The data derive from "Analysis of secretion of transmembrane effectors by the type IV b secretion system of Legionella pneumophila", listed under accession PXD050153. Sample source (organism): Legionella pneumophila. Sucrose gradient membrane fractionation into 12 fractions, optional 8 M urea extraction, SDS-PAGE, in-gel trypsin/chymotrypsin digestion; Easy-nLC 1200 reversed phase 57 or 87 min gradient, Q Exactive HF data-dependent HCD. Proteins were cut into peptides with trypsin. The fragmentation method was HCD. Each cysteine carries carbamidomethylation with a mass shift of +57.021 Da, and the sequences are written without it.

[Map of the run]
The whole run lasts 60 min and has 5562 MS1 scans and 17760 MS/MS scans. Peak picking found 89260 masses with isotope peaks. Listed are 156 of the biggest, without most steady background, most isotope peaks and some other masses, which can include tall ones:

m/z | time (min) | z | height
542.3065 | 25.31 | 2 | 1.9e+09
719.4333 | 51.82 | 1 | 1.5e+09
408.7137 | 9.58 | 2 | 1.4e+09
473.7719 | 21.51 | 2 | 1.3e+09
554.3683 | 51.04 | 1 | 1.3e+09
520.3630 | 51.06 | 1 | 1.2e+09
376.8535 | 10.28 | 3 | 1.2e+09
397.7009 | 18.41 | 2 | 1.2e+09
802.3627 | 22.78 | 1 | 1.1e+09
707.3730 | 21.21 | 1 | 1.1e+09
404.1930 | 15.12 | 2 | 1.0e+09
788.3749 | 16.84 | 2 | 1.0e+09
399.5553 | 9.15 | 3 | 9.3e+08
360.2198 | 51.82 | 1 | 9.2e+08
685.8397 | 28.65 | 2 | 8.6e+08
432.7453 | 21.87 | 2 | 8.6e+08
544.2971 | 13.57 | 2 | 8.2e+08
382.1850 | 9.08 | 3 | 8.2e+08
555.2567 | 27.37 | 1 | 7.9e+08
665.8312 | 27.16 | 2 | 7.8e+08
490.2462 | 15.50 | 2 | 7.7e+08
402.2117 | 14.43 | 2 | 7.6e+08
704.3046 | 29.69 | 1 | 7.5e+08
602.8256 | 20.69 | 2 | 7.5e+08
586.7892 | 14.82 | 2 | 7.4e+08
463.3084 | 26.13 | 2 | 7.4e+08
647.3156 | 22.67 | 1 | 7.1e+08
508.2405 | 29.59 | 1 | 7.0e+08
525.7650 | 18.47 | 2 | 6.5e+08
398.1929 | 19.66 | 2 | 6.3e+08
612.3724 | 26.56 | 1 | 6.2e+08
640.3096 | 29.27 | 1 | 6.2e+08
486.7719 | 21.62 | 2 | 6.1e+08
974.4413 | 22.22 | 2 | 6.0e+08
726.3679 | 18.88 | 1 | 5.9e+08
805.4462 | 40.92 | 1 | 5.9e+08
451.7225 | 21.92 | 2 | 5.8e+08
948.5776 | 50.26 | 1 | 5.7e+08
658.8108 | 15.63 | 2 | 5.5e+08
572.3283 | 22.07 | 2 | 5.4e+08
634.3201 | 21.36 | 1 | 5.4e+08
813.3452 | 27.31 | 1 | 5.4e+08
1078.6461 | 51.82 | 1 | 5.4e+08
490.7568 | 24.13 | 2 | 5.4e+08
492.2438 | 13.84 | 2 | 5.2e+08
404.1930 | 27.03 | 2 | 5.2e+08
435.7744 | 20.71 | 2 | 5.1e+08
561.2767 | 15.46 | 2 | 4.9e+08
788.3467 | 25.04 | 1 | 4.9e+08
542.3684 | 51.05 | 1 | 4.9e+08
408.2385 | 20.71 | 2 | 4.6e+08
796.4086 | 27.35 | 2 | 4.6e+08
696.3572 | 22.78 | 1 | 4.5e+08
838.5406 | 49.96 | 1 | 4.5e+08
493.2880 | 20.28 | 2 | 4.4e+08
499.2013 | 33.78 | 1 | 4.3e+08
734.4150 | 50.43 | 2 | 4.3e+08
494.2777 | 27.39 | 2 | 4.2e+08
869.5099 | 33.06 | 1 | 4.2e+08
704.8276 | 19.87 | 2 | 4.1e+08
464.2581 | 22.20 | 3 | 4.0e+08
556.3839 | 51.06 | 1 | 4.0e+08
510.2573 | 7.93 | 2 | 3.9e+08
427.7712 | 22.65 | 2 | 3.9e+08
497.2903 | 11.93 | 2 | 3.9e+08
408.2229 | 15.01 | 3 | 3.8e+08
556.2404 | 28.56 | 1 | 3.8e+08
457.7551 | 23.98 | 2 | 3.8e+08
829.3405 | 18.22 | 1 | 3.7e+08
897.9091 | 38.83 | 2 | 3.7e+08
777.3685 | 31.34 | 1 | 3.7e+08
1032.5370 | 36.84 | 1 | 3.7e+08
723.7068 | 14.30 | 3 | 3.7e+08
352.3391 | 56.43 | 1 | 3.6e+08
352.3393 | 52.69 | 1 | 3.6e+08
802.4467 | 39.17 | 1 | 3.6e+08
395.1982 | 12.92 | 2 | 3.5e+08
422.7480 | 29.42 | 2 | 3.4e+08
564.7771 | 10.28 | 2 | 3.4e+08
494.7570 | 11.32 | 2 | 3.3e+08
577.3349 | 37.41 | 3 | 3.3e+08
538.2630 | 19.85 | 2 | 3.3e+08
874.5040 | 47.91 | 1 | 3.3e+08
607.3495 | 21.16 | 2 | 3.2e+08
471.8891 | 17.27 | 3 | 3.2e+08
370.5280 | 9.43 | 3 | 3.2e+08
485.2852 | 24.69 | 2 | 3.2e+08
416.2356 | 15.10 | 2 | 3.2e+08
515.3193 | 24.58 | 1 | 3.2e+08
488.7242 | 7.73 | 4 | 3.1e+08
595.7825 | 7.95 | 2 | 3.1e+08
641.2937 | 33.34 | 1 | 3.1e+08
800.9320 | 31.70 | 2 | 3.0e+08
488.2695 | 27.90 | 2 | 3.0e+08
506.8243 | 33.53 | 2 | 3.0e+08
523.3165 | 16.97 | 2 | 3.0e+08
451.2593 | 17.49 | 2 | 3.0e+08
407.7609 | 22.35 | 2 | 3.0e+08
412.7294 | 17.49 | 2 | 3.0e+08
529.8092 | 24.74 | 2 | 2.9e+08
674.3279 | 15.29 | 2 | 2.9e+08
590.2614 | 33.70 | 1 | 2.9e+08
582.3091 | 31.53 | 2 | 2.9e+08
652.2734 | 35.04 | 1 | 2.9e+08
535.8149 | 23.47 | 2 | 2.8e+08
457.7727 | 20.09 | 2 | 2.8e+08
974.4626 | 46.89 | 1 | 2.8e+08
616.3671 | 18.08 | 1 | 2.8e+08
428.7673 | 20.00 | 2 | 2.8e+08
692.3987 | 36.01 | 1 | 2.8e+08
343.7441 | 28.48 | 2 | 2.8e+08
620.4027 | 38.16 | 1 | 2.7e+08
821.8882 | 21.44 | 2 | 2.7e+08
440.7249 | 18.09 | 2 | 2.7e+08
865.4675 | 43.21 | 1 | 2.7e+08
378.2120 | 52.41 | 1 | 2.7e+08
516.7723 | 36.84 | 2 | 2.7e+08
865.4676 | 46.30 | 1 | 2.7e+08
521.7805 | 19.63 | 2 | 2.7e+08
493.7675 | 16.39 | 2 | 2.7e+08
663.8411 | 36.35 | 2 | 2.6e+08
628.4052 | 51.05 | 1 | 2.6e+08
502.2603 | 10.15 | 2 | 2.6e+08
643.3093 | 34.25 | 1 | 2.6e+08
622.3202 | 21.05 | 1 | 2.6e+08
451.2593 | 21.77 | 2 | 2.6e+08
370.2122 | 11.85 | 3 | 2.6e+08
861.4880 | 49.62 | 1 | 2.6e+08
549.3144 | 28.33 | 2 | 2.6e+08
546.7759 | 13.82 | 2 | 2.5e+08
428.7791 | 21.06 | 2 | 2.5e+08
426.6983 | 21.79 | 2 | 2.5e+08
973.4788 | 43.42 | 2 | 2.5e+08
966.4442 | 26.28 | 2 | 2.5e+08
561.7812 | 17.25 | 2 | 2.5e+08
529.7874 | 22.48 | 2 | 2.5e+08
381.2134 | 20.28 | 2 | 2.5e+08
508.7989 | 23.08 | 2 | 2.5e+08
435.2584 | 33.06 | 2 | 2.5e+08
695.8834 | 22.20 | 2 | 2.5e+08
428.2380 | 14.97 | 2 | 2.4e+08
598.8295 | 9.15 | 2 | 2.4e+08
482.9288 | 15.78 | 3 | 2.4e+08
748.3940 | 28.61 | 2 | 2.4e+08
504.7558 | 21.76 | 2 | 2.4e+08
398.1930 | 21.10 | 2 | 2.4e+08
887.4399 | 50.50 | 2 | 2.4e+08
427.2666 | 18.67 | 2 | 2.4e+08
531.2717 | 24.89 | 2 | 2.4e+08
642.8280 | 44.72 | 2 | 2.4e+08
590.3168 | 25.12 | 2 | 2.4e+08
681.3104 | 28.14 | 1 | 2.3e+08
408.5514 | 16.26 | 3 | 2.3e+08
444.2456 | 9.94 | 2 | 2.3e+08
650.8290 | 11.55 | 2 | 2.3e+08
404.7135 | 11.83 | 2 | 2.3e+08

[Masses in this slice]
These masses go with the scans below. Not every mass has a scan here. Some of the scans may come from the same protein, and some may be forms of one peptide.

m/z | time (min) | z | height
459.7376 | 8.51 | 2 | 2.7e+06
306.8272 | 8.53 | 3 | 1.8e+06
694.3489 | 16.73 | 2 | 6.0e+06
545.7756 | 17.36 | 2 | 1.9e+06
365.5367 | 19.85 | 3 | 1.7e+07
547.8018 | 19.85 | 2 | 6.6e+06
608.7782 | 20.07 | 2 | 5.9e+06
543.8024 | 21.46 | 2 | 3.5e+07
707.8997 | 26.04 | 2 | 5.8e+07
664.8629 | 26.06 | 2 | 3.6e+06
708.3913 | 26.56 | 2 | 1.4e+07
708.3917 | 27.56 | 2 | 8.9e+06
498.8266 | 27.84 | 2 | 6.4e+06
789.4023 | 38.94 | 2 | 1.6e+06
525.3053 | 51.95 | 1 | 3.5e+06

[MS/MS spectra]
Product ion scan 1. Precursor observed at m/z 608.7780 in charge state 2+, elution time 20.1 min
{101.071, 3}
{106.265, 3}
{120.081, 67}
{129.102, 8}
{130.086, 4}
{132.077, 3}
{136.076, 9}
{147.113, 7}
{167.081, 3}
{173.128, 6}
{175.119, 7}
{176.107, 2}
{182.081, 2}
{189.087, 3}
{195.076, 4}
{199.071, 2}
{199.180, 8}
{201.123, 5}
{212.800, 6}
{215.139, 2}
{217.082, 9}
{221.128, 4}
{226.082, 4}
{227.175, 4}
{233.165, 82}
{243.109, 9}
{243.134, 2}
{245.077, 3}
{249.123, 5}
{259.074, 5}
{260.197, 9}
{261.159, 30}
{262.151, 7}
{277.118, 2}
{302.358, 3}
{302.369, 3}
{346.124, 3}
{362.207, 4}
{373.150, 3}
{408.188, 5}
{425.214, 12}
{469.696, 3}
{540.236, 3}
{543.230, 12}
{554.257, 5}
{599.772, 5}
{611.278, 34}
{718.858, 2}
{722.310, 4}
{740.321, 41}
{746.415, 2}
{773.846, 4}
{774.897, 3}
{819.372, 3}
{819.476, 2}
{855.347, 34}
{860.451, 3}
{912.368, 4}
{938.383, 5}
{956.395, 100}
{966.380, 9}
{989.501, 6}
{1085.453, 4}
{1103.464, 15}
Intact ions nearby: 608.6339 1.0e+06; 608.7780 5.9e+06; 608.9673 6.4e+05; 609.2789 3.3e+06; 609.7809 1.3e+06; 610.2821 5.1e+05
Rank 1: LFTDEGEYSR
Assignment confidence: high, 99%
Source protein: Chemiosmotic efflux system protein C-like protein (ceaC, Q8RNQ6)
Annotation: y8+ = 956.395 | a2+ = 233.165 | Imm-F = 120.081 | y6+ = 740.321 | y7+ = 855.347 | y5+ = 611.278 | b2+ = 261.159 | y9+ = 1103.464 | y3+ = 425.214 | y9-H2O++ = 543.230 | TD internal = 217.082 | Imm-Y = 136.076 | y1+ = 175.119 | y2+ = 262.151 | prec-H2O++ = 599.772 | y8-H2O+ = 938.383 | FT internal = 249.123 | y4+ = 554.257 | y3-NH3+ = 408.188 | y6-H2O+ = 722.310 | y9-H2O+ = 1085.453 | FT-CO internal = 221.128 | b3+ = 362.207 | DE internal = 245.077 | y8-H2O++ = 469.696 | TD-CO internal = 189.087 | TDE internal = 346.124 | TD-H2O internal = 199.071

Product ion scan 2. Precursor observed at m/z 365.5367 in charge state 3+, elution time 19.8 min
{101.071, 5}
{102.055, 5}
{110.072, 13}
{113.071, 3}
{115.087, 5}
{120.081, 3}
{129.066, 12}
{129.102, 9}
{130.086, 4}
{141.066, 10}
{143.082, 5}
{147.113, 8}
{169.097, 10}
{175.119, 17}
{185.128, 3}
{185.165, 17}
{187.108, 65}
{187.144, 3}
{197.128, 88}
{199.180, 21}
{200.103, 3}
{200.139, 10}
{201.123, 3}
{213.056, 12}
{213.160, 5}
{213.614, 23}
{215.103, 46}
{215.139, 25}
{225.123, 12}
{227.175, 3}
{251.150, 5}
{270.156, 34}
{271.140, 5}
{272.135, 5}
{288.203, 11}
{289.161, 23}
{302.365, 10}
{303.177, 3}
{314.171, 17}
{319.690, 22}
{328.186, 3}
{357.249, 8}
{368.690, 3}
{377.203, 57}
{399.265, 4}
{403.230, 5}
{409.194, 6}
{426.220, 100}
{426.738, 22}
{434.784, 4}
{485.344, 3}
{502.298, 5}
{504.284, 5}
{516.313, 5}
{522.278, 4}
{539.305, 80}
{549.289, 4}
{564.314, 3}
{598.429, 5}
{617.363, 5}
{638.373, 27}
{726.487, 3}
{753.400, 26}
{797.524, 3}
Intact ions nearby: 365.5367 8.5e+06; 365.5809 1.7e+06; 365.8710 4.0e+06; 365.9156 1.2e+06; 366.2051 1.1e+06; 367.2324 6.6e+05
Rank 1: ELVDVIHNR
Assignment confidence: high, 99%
Source protein: Chemiosmotic efflux system protein C-like protein (ceaC, Q8RNQ6)
Annotation: y3+ = 426.220 | y4+ = 539.305 | VD-CO internal = 187.108 | y6++ = 377.203 | VD internal = 215.103 | y4++ = 270.156 | y5+ = 638.373 | y6+ = 753.400 | a2+ = 215.139 | y3++ = 213.614 | y2+ = 289.161 | y7++ = 426.738 | y5++ = 319.690 | LV-CO internal = 185.165 | y1+ = 175.119 | VDV internal = 314.171 | Imm-H = 110.072 | b2-H2O+ = 225.123 | y3-NH3+ = 409.194 | a1+ = 102.055 | IH internal = 251.150 | LV internal = 213.160 | y2-NH3+ = 272.135 | y4-NH3+ = 522.278 | LVD internal = 328.186 | y6-NH3++ = 368.690
Apparently also in the isolation window: LIAAQIKPIK [z=3] - y1+ = 147.113 | b2+ = 227.175 | y3+ = 357.249 | y4+ = 485.344 | y5+ = 598.429 | y6+ = 726.487 | y7+ = 797.524

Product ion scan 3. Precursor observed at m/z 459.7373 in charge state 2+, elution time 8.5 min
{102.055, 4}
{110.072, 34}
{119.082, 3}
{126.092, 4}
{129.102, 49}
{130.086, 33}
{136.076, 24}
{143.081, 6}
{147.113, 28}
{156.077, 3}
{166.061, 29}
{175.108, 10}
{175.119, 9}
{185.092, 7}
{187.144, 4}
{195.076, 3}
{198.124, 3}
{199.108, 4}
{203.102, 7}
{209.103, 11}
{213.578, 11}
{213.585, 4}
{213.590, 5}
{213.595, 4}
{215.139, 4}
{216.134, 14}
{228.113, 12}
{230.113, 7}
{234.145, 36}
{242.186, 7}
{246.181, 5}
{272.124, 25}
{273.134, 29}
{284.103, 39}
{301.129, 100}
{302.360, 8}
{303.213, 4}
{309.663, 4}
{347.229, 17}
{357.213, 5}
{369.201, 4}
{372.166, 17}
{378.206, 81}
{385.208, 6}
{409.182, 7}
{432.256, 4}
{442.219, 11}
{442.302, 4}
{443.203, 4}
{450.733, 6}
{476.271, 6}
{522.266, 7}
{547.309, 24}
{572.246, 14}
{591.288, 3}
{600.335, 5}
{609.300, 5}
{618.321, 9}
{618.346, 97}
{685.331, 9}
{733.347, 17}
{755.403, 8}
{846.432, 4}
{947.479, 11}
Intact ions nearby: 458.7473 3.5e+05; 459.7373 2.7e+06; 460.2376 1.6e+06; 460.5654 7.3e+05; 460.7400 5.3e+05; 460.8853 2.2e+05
Rank 1: YHAAEISK
Assignment confidence: high, 99%
Source protein: Chemiosmotic efflux system protein C-like protein (ceaC, Q8RNQ6)
Annotation: b2+ = 301.129 | y6+ = 618.346 | y7++ = 378.206 | y1-H2O+ = 129.102 | y2+ = 234.145 | Imm-H = 110.072 | y1-NH3+ = 130.086 | a2+ = 273.134 | y1+ = 147.113 | AAE internal = 272.124 | Imm-Y = 136.076 | y5+ = 547.309 | b3+ = 372.166 | y3+ = 347.229 | b5+ = 572.246 | y2-H2O+ = 216.134 | HA internal = 209.103 | b6+ = 685.331 | y7+ = 755.403 | HAAE internal = 409.182 | AA internal = 143.081 | y4+ = 476.271 | prec-H2O++ = 450.733 | AAEI internal = 385.208 | y6-H2O+ = 600.335 | y7-H2O++ = 369.201 | b4+ = 443.203 | Imm-E = 102.055

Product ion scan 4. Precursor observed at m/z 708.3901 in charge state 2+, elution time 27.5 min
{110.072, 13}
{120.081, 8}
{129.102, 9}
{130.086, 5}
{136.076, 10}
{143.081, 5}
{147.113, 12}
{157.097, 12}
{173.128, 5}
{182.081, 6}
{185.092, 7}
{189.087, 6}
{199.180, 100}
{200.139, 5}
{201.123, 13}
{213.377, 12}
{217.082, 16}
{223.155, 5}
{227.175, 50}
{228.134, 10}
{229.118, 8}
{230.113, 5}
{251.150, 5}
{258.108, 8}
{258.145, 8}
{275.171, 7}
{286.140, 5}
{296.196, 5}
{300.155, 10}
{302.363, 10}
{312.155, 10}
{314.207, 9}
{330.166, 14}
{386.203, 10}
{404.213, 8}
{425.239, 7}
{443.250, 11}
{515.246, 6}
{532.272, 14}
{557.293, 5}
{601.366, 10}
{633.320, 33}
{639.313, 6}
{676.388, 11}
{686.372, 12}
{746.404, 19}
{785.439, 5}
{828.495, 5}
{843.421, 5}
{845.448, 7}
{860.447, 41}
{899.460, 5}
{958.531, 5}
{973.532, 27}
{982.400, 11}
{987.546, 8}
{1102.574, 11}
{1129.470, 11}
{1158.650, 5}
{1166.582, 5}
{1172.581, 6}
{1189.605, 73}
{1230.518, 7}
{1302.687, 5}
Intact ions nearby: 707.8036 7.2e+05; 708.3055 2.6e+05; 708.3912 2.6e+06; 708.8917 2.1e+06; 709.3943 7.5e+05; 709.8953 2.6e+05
Rank 1: ILSQ[Deamidated]LNLTQEQK
Assignment confidence: high, 99%
Source protein: Uncharacterized protein (JBJ86_13300, A0A130M4J2)
Annotation: a2+ = 199.180 | y10+ = 1189.605 | b2+ = 227.175 | y7+ = 860.447 | y5+ = 633.320 | y8+ = 973.532 | y6+ = 746.404 | SQ[Deamidated] internal = 217.082 | LSQ[Deamidated] internal = 330.166 | y4+ = 532.272 | LS internal = 201.123 | y1+ = 147.113 | y9+ = 1102.574 | b4+ = 443.250 | LSQ[Deamidated]-H2O internal = 312.155 | LN internal = 228.134 | y3-H2O+ = 386.203 | y1-H2O+ = 129.102 | b3+ = 314.207 | QE internal = 258.108 | y3+ = 404.213 | y2-NH3+ = 258.145 | y2+ = 275.171 | b4-H2O+ = 425.239 | y10-NH3+ = 1172.581 | y4-NH3+ = 515.246 | SQ[Deamidated]-CO internal = 189.087 | b3-H2O+ = 296.196 | y1-NH3+ = 130.086 | y11+ = 1302.687 | y7-NH3+ = 843.421 | LS-CO internal = 173.128 | LN-CO internal = 200.139 | TQ internal = 230.113

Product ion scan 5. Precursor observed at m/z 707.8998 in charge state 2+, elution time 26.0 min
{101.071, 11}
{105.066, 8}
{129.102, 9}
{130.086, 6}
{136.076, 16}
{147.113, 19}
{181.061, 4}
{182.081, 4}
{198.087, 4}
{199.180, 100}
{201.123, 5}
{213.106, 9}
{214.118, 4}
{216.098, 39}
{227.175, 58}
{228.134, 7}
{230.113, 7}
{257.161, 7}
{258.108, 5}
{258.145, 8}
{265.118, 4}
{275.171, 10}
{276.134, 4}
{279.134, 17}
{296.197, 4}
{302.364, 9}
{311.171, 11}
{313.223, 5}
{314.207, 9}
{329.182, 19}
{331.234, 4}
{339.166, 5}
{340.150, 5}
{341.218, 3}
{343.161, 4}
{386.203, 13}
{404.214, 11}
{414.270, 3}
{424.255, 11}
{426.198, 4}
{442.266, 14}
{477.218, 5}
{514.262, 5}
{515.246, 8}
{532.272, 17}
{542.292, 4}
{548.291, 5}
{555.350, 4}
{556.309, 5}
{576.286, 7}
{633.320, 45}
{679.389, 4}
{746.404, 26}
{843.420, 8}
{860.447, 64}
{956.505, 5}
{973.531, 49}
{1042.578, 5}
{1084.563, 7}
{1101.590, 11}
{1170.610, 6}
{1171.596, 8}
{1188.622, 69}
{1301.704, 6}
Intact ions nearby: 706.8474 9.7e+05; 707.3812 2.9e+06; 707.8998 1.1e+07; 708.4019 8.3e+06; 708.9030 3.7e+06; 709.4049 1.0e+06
Against scan 4, this peptide measures about 0.98 Da lighter. Shared peaks include that scan's y1+, y2+, y3+, y4+, y5+, y6+, y7+ and y8+. Shifted by that mass: scan 4's b4+ to 442.266, y9+ to 1101.590, y10+ to 1188.622, y11+ to 1301.704.
Rank 1: ILSQLNLTQEQK
Assignment confidence: high, 99%
Source protein: Uncharacterized protein (JBJ86_13300, A0A130M4J2)
Annotation: a2+ = 199.180 | y10+ = 1188.622 | y7+ = 860.447 | b2+ = 227.175 | y8+ = 973.531 | y5+ = 633.320 | SQ internal = 216.098 | y6+ = 746.404 | y1+ = 147.113 | LSQ internal = 329.182 | y4+ = 532.272 | b4+ = 442.266 | y3-H2O+ = 386.203 | y3+ = 404.214 | Imm-Q = 101.071 | b4-H2O+ = 424.255 | y9+ = 1101.590 | LSQ-H2O internal = 311.171 | y2+ = 275.171 | b3+ = 314.207 | y1-H2O+ = 129.102 | y10-NH3+ = 1171.596 | y4-NH3+ = 515.246 | y2-NH3+ = 258.145 | y7-NH3+ = 843.420 | TQ internal = 230.113 | y9-NH3+ = 1084.563 | y2-H2O+ = 257.161 | LN internal = 228.134 | y11+ = 1301.704 | y1-NH3+ = 130.086 | y10-H2O+ = 1170.610 | y8-NH3+ = 956.505 | LS internal = 201.123 | QE internal = 258.108 | y4-H2O+ = 514.262 | SQ-H2O internal = 198.087 | b5+ = 555.350 | y9-H2O++ = 542.292 | b3-H2O+ = 296.197 | a4+ = 414.270 | LNL internal = 341.218

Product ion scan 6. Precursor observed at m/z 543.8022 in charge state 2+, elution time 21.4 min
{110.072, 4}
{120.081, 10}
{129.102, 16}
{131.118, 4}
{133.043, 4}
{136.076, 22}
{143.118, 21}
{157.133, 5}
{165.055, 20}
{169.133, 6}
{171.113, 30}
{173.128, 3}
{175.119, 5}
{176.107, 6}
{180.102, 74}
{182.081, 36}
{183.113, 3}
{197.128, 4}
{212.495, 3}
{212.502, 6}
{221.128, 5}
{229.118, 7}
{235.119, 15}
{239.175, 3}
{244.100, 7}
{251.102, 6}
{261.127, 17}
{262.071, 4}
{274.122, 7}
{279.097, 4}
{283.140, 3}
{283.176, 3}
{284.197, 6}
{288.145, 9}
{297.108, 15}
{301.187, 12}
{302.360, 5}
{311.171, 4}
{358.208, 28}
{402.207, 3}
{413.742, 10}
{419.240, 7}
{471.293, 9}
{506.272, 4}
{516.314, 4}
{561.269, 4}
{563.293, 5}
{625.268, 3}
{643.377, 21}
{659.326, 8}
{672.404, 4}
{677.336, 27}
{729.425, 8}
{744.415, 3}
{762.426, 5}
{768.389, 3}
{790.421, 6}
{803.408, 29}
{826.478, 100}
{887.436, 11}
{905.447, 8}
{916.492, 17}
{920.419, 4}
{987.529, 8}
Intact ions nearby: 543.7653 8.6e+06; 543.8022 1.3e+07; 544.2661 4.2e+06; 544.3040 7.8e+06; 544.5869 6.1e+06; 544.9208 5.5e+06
Rank 1: VALCTAIGPGK
Assignment confidence: high, 99%
Source protein: Chemiosmotic efflux system protein C-like protein (ceaC, Q8RNQ6)
Annotation: b2+ = 171.113 | y8+ = 803.408 | y4+ = 358.208 | y7+ = 643.377 | a2+ = 143.118 | y9+ = 916.492 | y1-H2O+ = 129.102 | y3+ = 301.187 | y5+ = 471.293 | y10+ = 987.529 | b3+ = 284.197 | Imm-C(cam) = 133.043 | y3-H2O+ = 283.176 | y8++ = 402.207

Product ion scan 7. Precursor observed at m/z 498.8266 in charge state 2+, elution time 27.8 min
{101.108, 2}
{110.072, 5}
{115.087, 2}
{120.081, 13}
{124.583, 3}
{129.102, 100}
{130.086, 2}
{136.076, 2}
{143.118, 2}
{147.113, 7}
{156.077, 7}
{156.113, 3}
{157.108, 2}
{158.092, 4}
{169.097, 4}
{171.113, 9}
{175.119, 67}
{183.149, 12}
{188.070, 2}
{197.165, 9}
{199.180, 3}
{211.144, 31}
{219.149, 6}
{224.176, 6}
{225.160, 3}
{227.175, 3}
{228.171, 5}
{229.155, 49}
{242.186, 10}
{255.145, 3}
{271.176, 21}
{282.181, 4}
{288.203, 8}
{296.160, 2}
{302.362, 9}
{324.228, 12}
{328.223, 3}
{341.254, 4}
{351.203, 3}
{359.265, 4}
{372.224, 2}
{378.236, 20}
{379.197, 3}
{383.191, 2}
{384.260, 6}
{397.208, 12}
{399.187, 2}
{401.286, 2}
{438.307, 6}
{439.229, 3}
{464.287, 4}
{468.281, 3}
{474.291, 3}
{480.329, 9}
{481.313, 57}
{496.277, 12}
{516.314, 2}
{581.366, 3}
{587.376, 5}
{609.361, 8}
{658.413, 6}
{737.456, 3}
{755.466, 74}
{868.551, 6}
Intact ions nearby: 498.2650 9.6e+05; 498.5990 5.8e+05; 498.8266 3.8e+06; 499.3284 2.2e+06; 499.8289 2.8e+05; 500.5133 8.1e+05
Rank 1: KLPALDVLK
Assignment confidence: high, 99%
Source protein: Chemiosmotic efflux system protein C-like protein (ceaC, Q8RNQ6)
Annotation: y1-H2O+ = 129.102 | y7+ = 755.466 | y7++ = 378.236 | PALDV internal = 496.277 | PALD internal = 397.208 | b2+ = 242.186 | PALDVL internal = 609.361 | y1+ = 147.113 | y8+ = 868.551 | b2-H2O+ = 224.176 | y6+ = 658.413 | y5+ = 587.376 | y3+ = 359.265 | LPA internal = 282.181 | y3-H2O+ = 341.254 | b2-NH3+ = 225.160 | y4+ = 474.291 | b7+ = 737.456 | a1+ = 101.108 | y1-NH3+ = 130.086

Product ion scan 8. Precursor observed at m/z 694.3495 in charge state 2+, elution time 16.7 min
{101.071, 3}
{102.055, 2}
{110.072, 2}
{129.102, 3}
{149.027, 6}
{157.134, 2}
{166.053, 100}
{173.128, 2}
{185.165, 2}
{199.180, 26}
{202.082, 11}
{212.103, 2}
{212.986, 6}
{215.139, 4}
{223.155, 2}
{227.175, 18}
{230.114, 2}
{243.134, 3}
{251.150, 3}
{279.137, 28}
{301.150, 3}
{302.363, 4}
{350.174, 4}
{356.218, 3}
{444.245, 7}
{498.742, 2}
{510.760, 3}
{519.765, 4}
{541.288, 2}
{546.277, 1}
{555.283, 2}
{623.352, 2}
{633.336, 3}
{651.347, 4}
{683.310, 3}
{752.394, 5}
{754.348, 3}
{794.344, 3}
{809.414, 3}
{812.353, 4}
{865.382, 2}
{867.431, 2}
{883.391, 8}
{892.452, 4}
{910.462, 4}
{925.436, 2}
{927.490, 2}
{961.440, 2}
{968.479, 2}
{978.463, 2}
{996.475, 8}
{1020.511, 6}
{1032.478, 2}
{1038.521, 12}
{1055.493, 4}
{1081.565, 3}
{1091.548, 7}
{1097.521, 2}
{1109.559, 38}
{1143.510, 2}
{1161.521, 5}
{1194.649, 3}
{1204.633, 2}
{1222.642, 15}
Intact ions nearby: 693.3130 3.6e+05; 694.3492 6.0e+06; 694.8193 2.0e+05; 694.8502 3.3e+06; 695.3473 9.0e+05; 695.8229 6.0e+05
Rank 1: ILEASHTGTQAIM[Oxidation]
Assignment confidence: low, 50%
Competing matches: ILEASHTGTQALM[Oxidation] - low, 50%
These differ only by I and L, which have the same mass.
Source protein: a variant or close relative of Chemiosmotic efflux system protein C-like protein (ceaC, Q8RNQ6)
Annotation under the best match: y1+ = 166.053 | b11+ = 1109.559 | y2+ = 279.137 | a2+ = 199.180 | b2+ = 227.175 | b12+ = 1222.642 | b10+ = 1038.521 | b11-H2O+ = 1091.548 | b10-H2O+ = 1020.511 | b7+ = 752.394 | y11+ = 1161.521 | y3+ = 350.174 | y2-CH4SO+ = 215.139 | b10++ = 519.765 | b6+ = 651.347 | b9-H2O+ = 892.452 | b9+ = 910.462 | b3+ = 356.218 | b8+ = 809.414 | a11+ = 1081.565 | Imm-Q = 101.071 | b10-H2O++ = 510.760 | TQA internal = 301.150 | b6-H2O+ = 633.336 | LE internal = 243.134 | a12+ = 1194.649 | y10+ = 1032.478 | Imm-H = 110.072 | y9+ = 961.440 | b11++ = 555.283 | b12-H2O+ = 1204.633 | TQ-H2O internal = 212.103 | y11-H2O+ = 1143.510 | a6+ = 623.352 | y10-CH4SO+ = 968.479 | Imm-E = 102.055 | y11-CH4SO+ = 1097.521 | TQ internal = 230.114 | b11-H2O++ = 546.277

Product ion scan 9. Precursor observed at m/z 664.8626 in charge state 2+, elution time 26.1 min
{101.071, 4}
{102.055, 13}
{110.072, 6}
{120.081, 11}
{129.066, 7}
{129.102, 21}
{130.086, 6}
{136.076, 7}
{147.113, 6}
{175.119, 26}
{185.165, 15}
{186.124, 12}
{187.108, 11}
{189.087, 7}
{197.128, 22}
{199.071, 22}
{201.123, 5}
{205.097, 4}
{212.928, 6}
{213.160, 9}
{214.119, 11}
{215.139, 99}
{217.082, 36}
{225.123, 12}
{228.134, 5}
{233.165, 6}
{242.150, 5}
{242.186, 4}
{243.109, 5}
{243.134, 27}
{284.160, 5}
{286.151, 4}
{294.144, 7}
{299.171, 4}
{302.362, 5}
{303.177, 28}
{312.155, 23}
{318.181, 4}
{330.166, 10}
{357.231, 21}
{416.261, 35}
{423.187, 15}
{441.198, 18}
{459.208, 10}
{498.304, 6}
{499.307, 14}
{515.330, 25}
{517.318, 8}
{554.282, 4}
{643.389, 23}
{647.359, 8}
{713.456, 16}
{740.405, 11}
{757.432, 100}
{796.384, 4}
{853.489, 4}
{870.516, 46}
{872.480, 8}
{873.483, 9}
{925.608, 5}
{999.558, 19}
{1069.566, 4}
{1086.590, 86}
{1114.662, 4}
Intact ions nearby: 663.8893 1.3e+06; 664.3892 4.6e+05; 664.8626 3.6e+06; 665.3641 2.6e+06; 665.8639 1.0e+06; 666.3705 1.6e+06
Rank 1: EISEINQVIQR
Assignment confidence: high, 99%
Source protein: TauD/TfdA-like domain-containing protein (JBJ86_10425, A0AAN5PK30)
Annotation: y6+ = 757.432 | a2+ = 215.139 | y9+ = 1086.590 | y7+ = 870.516 | SE internal = 217.082 | y3+ = 416.261 | y2+ = 303.177 | b2+ = 243.134 | y1+ = 175.119 | y4+ = 515.330 | y5+ = 643.389 | b3-H2O+ = 312.155 | SE-H2O internal = 199.071 | y8+ = 999.558 | b4-H2O+ = 441.198 | VI-CO internal = 185.165 | a1+ = 102.055 | b2-H2O+ = 225.123 | y6-NH3+ = 740.405 | b3+ = 330.166 | b4+ = 459.208 | VI internal = 213.160 | SE-CO internal = 189.087 | y4-NH3+ = 498.304 | IS internal = 201.123 | IN internal = 228.134 | NQ internal = 243.109 | IQ internal = 242.150 | y9-NH3+ = 1069.566 | y2-NH3+ = 286.151 | y7-NH3+ = 853.489 | Imm-Q = 101.071 | b7-H2O+ = 796.384 | b5-H2O+ = 554.282

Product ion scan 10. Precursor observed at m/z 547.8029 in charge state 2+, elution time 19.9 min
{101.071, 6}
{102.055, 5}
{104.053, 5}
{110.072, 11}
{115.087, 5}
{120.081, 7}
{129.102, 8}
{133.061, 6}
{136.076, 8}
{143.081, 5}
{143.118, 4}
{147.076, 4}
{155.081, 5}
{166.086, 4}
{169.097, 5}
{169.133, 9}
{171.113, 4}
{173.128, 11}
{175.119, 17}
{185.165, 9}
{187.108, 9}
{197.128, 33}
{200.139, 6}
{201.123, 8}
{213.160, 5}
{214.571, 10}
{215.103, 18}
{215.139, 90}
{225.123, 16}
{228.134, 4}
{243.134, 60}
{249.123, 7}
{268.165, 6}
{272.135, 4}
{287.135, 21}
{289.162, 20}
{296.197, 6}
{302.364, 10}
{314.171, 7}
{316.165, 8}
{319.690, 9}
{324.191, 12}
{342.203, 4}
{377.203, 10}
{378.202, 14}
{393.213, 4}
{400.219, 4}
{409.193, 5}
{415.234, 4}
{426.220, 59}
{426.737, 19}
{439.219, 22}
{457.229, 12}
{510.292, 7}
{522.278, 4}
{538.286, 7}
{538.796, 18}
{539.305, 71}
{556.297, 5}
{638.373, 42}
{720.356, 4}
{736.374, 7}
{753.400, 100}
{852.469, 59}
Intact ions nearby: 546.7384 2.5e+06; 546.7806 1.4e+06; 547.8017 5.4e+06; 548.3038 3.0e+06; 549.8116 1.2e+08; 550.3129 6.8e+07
The same neutral mass as scan 2, at another charge and at about the same time. The peaks in common include that scan's y2+, y3+, y4+, y5+, y5++, y6+, y6++ and y7++.
Rank 1: ELVDVIHNR
Assignment confidence: high, 99%
Source protein: Chemiosmotic efflux system protein C-like protein (ceaC, Q8RNQ6)
Annotation: y6+ = 753.400 | a2+ = 215.139 | y4+ = 539.305 | b2+ = 243.134 | y7+ = 852.469 | y3+ = 426.220 | y5+ = 638.373 | b4-H2O+ = 439.219 | y2+ = 289.162 | y7++ = 426.737 | prec-H2O++ = 538.796 | VD internal = 215.103 | y1+ = 175.119 | b2-H2O+ = 225.123 | b3-H2O+ = 324.191 | b4+ = 457.229 | Imm-H = 110.072 | y6++ = 377.203 | LV-CO internal = 185.165 | y5++ = 319.690 | VD-CO internal = 187.108 | y6-NH3+ = 736.374 | VDV internal = 314.171 | b5-H2O+ = 538.286 | a1+ = 102.055 | LV internal = 213.160 | b5+ = 556.297 | y3-NH3+ = 409.193 | y2-NH3+ = 272.135 | y4-NH3+ = 522.278 | b3+ = 342.203

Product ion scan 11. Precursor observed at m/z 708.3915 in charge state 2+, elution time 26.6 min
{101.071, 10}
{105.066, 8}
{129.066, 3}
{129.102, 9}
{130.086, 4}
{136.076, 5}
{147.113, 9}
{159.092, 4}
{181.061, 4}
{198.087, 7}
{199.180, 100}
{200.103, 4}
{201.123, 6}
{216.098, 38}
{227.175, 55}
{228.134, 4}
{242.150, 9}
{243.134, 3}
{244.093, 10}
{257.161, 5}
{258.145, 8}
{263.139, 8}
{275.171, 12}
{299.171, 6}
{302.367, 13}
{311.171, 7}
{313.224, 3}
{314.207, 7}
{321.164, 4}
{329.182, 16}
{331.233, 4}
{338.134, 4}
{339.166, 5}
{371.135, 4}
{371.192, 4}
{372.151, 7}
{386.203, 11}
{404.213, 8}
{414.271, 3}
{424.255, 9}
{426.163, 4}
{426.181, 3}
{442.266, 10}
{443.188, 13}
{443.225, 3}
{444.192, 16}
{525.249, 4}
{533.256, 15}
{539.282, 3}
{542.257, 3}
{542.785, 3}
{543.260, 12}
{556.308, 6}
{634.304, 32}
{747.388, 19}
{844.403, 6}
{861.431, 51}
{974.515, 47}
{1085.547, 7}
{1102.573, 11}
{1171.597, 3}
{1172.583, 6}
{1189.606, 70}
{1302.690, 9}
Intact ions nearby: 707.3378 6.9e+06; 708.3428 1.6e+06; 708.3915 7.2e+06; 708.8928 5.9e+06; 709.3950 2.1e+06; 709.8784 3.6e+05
Same precursor as scan 4. A modification may sit on another residue here, which would move the fragments between the two sites. Shared peaks include that scan's b2+, b3+, y1+, y2+, y3+, y9+, y10+ and y11+.
Rank 1: ILSQLNLTQ[Deamidated]EQK
Assignment confidence: high, 99%
Source protein: Uncharacterized protein (JBJ86_13300, A0A130M4J2)
Annotation: a2+ = 199.180 | y10+ = 1189.606 | b2+ = 227.175 | y7+ = 861.431 | y8+ = 974.515 | SQ internal = 216.098 | y5+ = 634.304 | y6+ = 747.388 | LSQ internal = 329.182 | y4+ = 533.256 | y2+ = 275.171 | y3-H2O+ = 386.203 | y9+ = 1102.573 | b4+ = 442.266 | Imm-Q = 101.071 | y1+ = 147.113 | b4-H2O+ = 424.255 | QL internal = 242.150 | y1-H2O+ = 129.102 | y11+ = 1302.690 | y2-NH3+ = 258.145 | y3+ = 404.213 | SQ-H2O internal = 198.087 | b3+ = 314.207 | y9-NH3+ = 1085.547 | LSQ-H2O internal = 311.171 | y10-NH3+ = 1172.583 | y7-NH3+ = 844.403 | LS internal = 201.123 | y2-H2O+ = 257.161 | LN internal = 228.134 | y1-NH3+ = 130.086 | y10-H2O+ = 1171.597 | y9-H2O++ = 542.785 | SQLN internal = 443.225 | a4+ = 414.271

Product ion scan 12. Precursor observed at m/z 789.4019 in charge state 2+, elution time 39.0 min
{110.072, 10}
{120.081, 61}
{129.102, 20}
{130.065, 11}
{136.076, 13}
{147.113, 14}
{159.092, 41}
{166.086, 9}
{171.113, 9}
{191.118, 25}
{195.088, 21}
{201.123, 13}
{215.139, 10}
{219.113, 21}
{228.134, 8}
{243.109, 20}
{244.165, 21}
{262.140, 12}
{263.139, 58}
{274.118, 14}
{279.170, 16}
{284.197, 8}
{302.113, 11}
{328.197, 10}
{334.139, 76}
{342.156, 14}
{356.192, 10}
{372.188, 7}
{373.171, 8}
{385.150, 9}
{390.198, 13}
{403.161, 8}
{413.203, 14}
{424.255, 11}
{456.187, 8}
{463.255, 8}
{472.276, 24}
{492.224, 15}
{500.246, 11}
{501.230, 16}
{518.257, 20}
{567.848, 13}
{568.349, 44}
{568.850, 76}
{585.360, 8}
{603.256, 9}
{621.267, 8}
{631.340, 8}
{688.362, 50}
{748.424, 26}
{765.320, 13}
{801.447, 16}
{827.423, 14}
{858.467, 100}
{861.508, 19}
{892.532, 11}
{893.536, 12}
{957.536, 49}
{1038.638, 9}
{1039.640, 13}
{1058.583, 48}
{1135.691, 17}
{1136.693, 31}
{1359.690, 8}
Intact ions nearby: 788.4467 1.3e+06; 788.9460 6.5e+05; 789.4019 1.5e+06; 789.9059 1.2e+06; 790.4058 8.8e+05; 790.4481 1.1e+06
Rank 1: FADWTVGLGIQQDK
Assignment confidence: high, 99%
Source protein: Chemiosmotic efflux system protein C-like protein (ceaC, Q8RNQ6)
Annotation: y8+ = 858.467 | b3+ = 334.139 | Imm-F = 120.081 | y6+ = 688.362 | y9+ = 957.536 | y10+ = 1058.583 | Imm-W = 159.092 | a2+ = 191.118 | b2+ = 219.113 | y4+ = 518.257 | y1-H2O+ = 129.102 | y7+ = 801.447 | y4-NH3+ = 501.230 | y1+ = 147.113 | DW-CO internal = 274.118 | TV internal = 201.123 | y3+ = 390.198 | y2+ = 262.140 | DW internal = 302.113 | y4-H2O+ = 500.246 | GL internal = 171.113 | b5-H2O+ = 603.256 | DWT-H2O internal = 385.150 | b5+ = 621.267 | y3-NH3+ = 373.171 | GLG internal = 228.134 | LGI internal = 284.197 | y12+ = 1359.690 | y5+ = 631.340 | DWT internal = 403.161 | y3-H2O+ = 372.188

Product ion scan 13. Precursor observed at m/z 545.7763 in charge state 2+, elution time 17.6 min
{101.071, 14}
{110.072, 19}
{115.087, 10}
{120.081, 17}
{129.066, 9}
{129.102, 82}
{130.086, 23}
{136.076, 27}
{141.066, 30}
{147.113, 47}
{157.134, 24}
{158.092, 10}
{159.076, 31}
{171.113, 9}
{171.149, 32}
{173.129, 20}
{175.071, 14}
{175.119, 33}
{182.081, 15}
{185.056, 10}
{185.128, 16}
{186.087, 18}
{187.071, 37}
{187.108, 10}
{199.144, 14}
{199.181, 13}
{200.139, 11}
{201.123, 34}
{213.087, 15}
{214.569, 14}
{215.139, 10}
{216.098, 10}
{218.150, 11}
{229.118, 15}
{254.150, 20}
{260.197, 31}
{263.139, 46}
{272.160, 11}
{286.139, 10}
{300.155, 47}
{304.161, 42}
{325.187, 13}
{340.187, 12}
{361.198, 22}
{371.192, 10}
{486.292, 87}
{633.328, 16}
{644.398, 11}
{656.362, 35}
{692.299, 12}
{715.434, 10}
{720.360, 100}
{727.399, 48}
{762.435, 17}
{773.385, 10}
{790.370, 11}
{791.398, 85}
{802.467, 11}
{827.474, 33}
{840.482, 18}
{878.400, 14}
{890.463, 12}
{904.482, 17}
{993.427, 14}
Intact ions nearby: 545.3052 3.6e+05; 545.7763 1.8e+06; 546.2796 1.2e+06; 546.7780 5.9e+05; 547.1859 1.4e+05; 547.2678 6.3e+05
Rank 1: ADLASM[Oxidation]PELK
Assignment confidence: high, 99%
Source protein: O-acetyltransferase (lag-1, Q8KMM3)
Annotation: y6+ = 720.360 | y4+ = 486.292 | y7+ = 791.398 | y1-H2O+ = 129.102 | y7-CH4SO+ = 727.399 | y1+ = 147.113 | b3+ = 300.155 | b2+ = 187.071 | y6-CH4SO+ = 656.362 | a2+ = 159.076 | y2+ = 260.197 | y1-NH3+ = 130.086 | y8-CH4SO+ = 840.482 | y8+ = 904.482 | y5+ = 633.328 | PEL internal = 340.187 | a3+ = 272.160 | b4+ = 371.192 | y7-H2O+ = 773.385

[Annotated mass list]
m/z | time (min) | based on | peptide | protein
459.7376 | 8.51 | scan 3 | YHAAEISK | ceaC
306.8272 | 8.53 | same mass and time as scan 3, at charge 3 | YHAAEISK | ceaC
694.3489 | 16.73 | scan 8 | ILEASHTGTQAIM[Oxidation] (I or L uncertain) | a variant or close relative of ceaC
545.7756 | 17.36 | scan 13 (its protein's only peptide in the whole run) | ADLASM[Oxidation]PELK | lag-1 (rests on one peptide)
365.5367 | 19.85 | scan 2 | ELVDVIHNR | ceaC
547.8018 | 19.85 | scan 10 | ELVDVIHNR | ceaC
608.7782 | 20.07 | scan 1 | LFTDEGEYSR | ceaC
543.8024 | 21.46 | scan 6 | VALCTAIGPGK | ceaC
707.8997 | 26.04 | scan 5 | ILSQLNLTQEQK | Uncharacterized protein (A0A130M4J2)
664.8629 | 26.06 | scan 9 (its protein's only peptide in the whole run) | EISEINQVIQR | TauD/TfdA-like domain-containing protein (A0AAN5PK30) (rests on one peptide)
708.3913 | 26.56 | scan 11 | ILSQLNLTQ[Deamidated]EQK | Uncharacterized protein (A0A130M4J2)
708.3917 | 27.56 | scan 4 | ILSQ[Deamidated]LNLTQEQK | Uncharacterized protein (A0A130M4J2)
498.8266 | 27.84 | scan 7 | KLPALDVLK | ceaC
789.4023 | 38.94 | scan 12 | FADWTVGLGIQQDK | ceaC
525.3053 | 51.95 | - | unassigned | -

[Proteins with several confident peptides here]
- Scans 1, 2, 3, 6, 7, 8, 10 and 12: 7 peptides of Chemiosmotic efflux system protein C-like protein (ceaC, Q8RNQ6) or of its close relatives.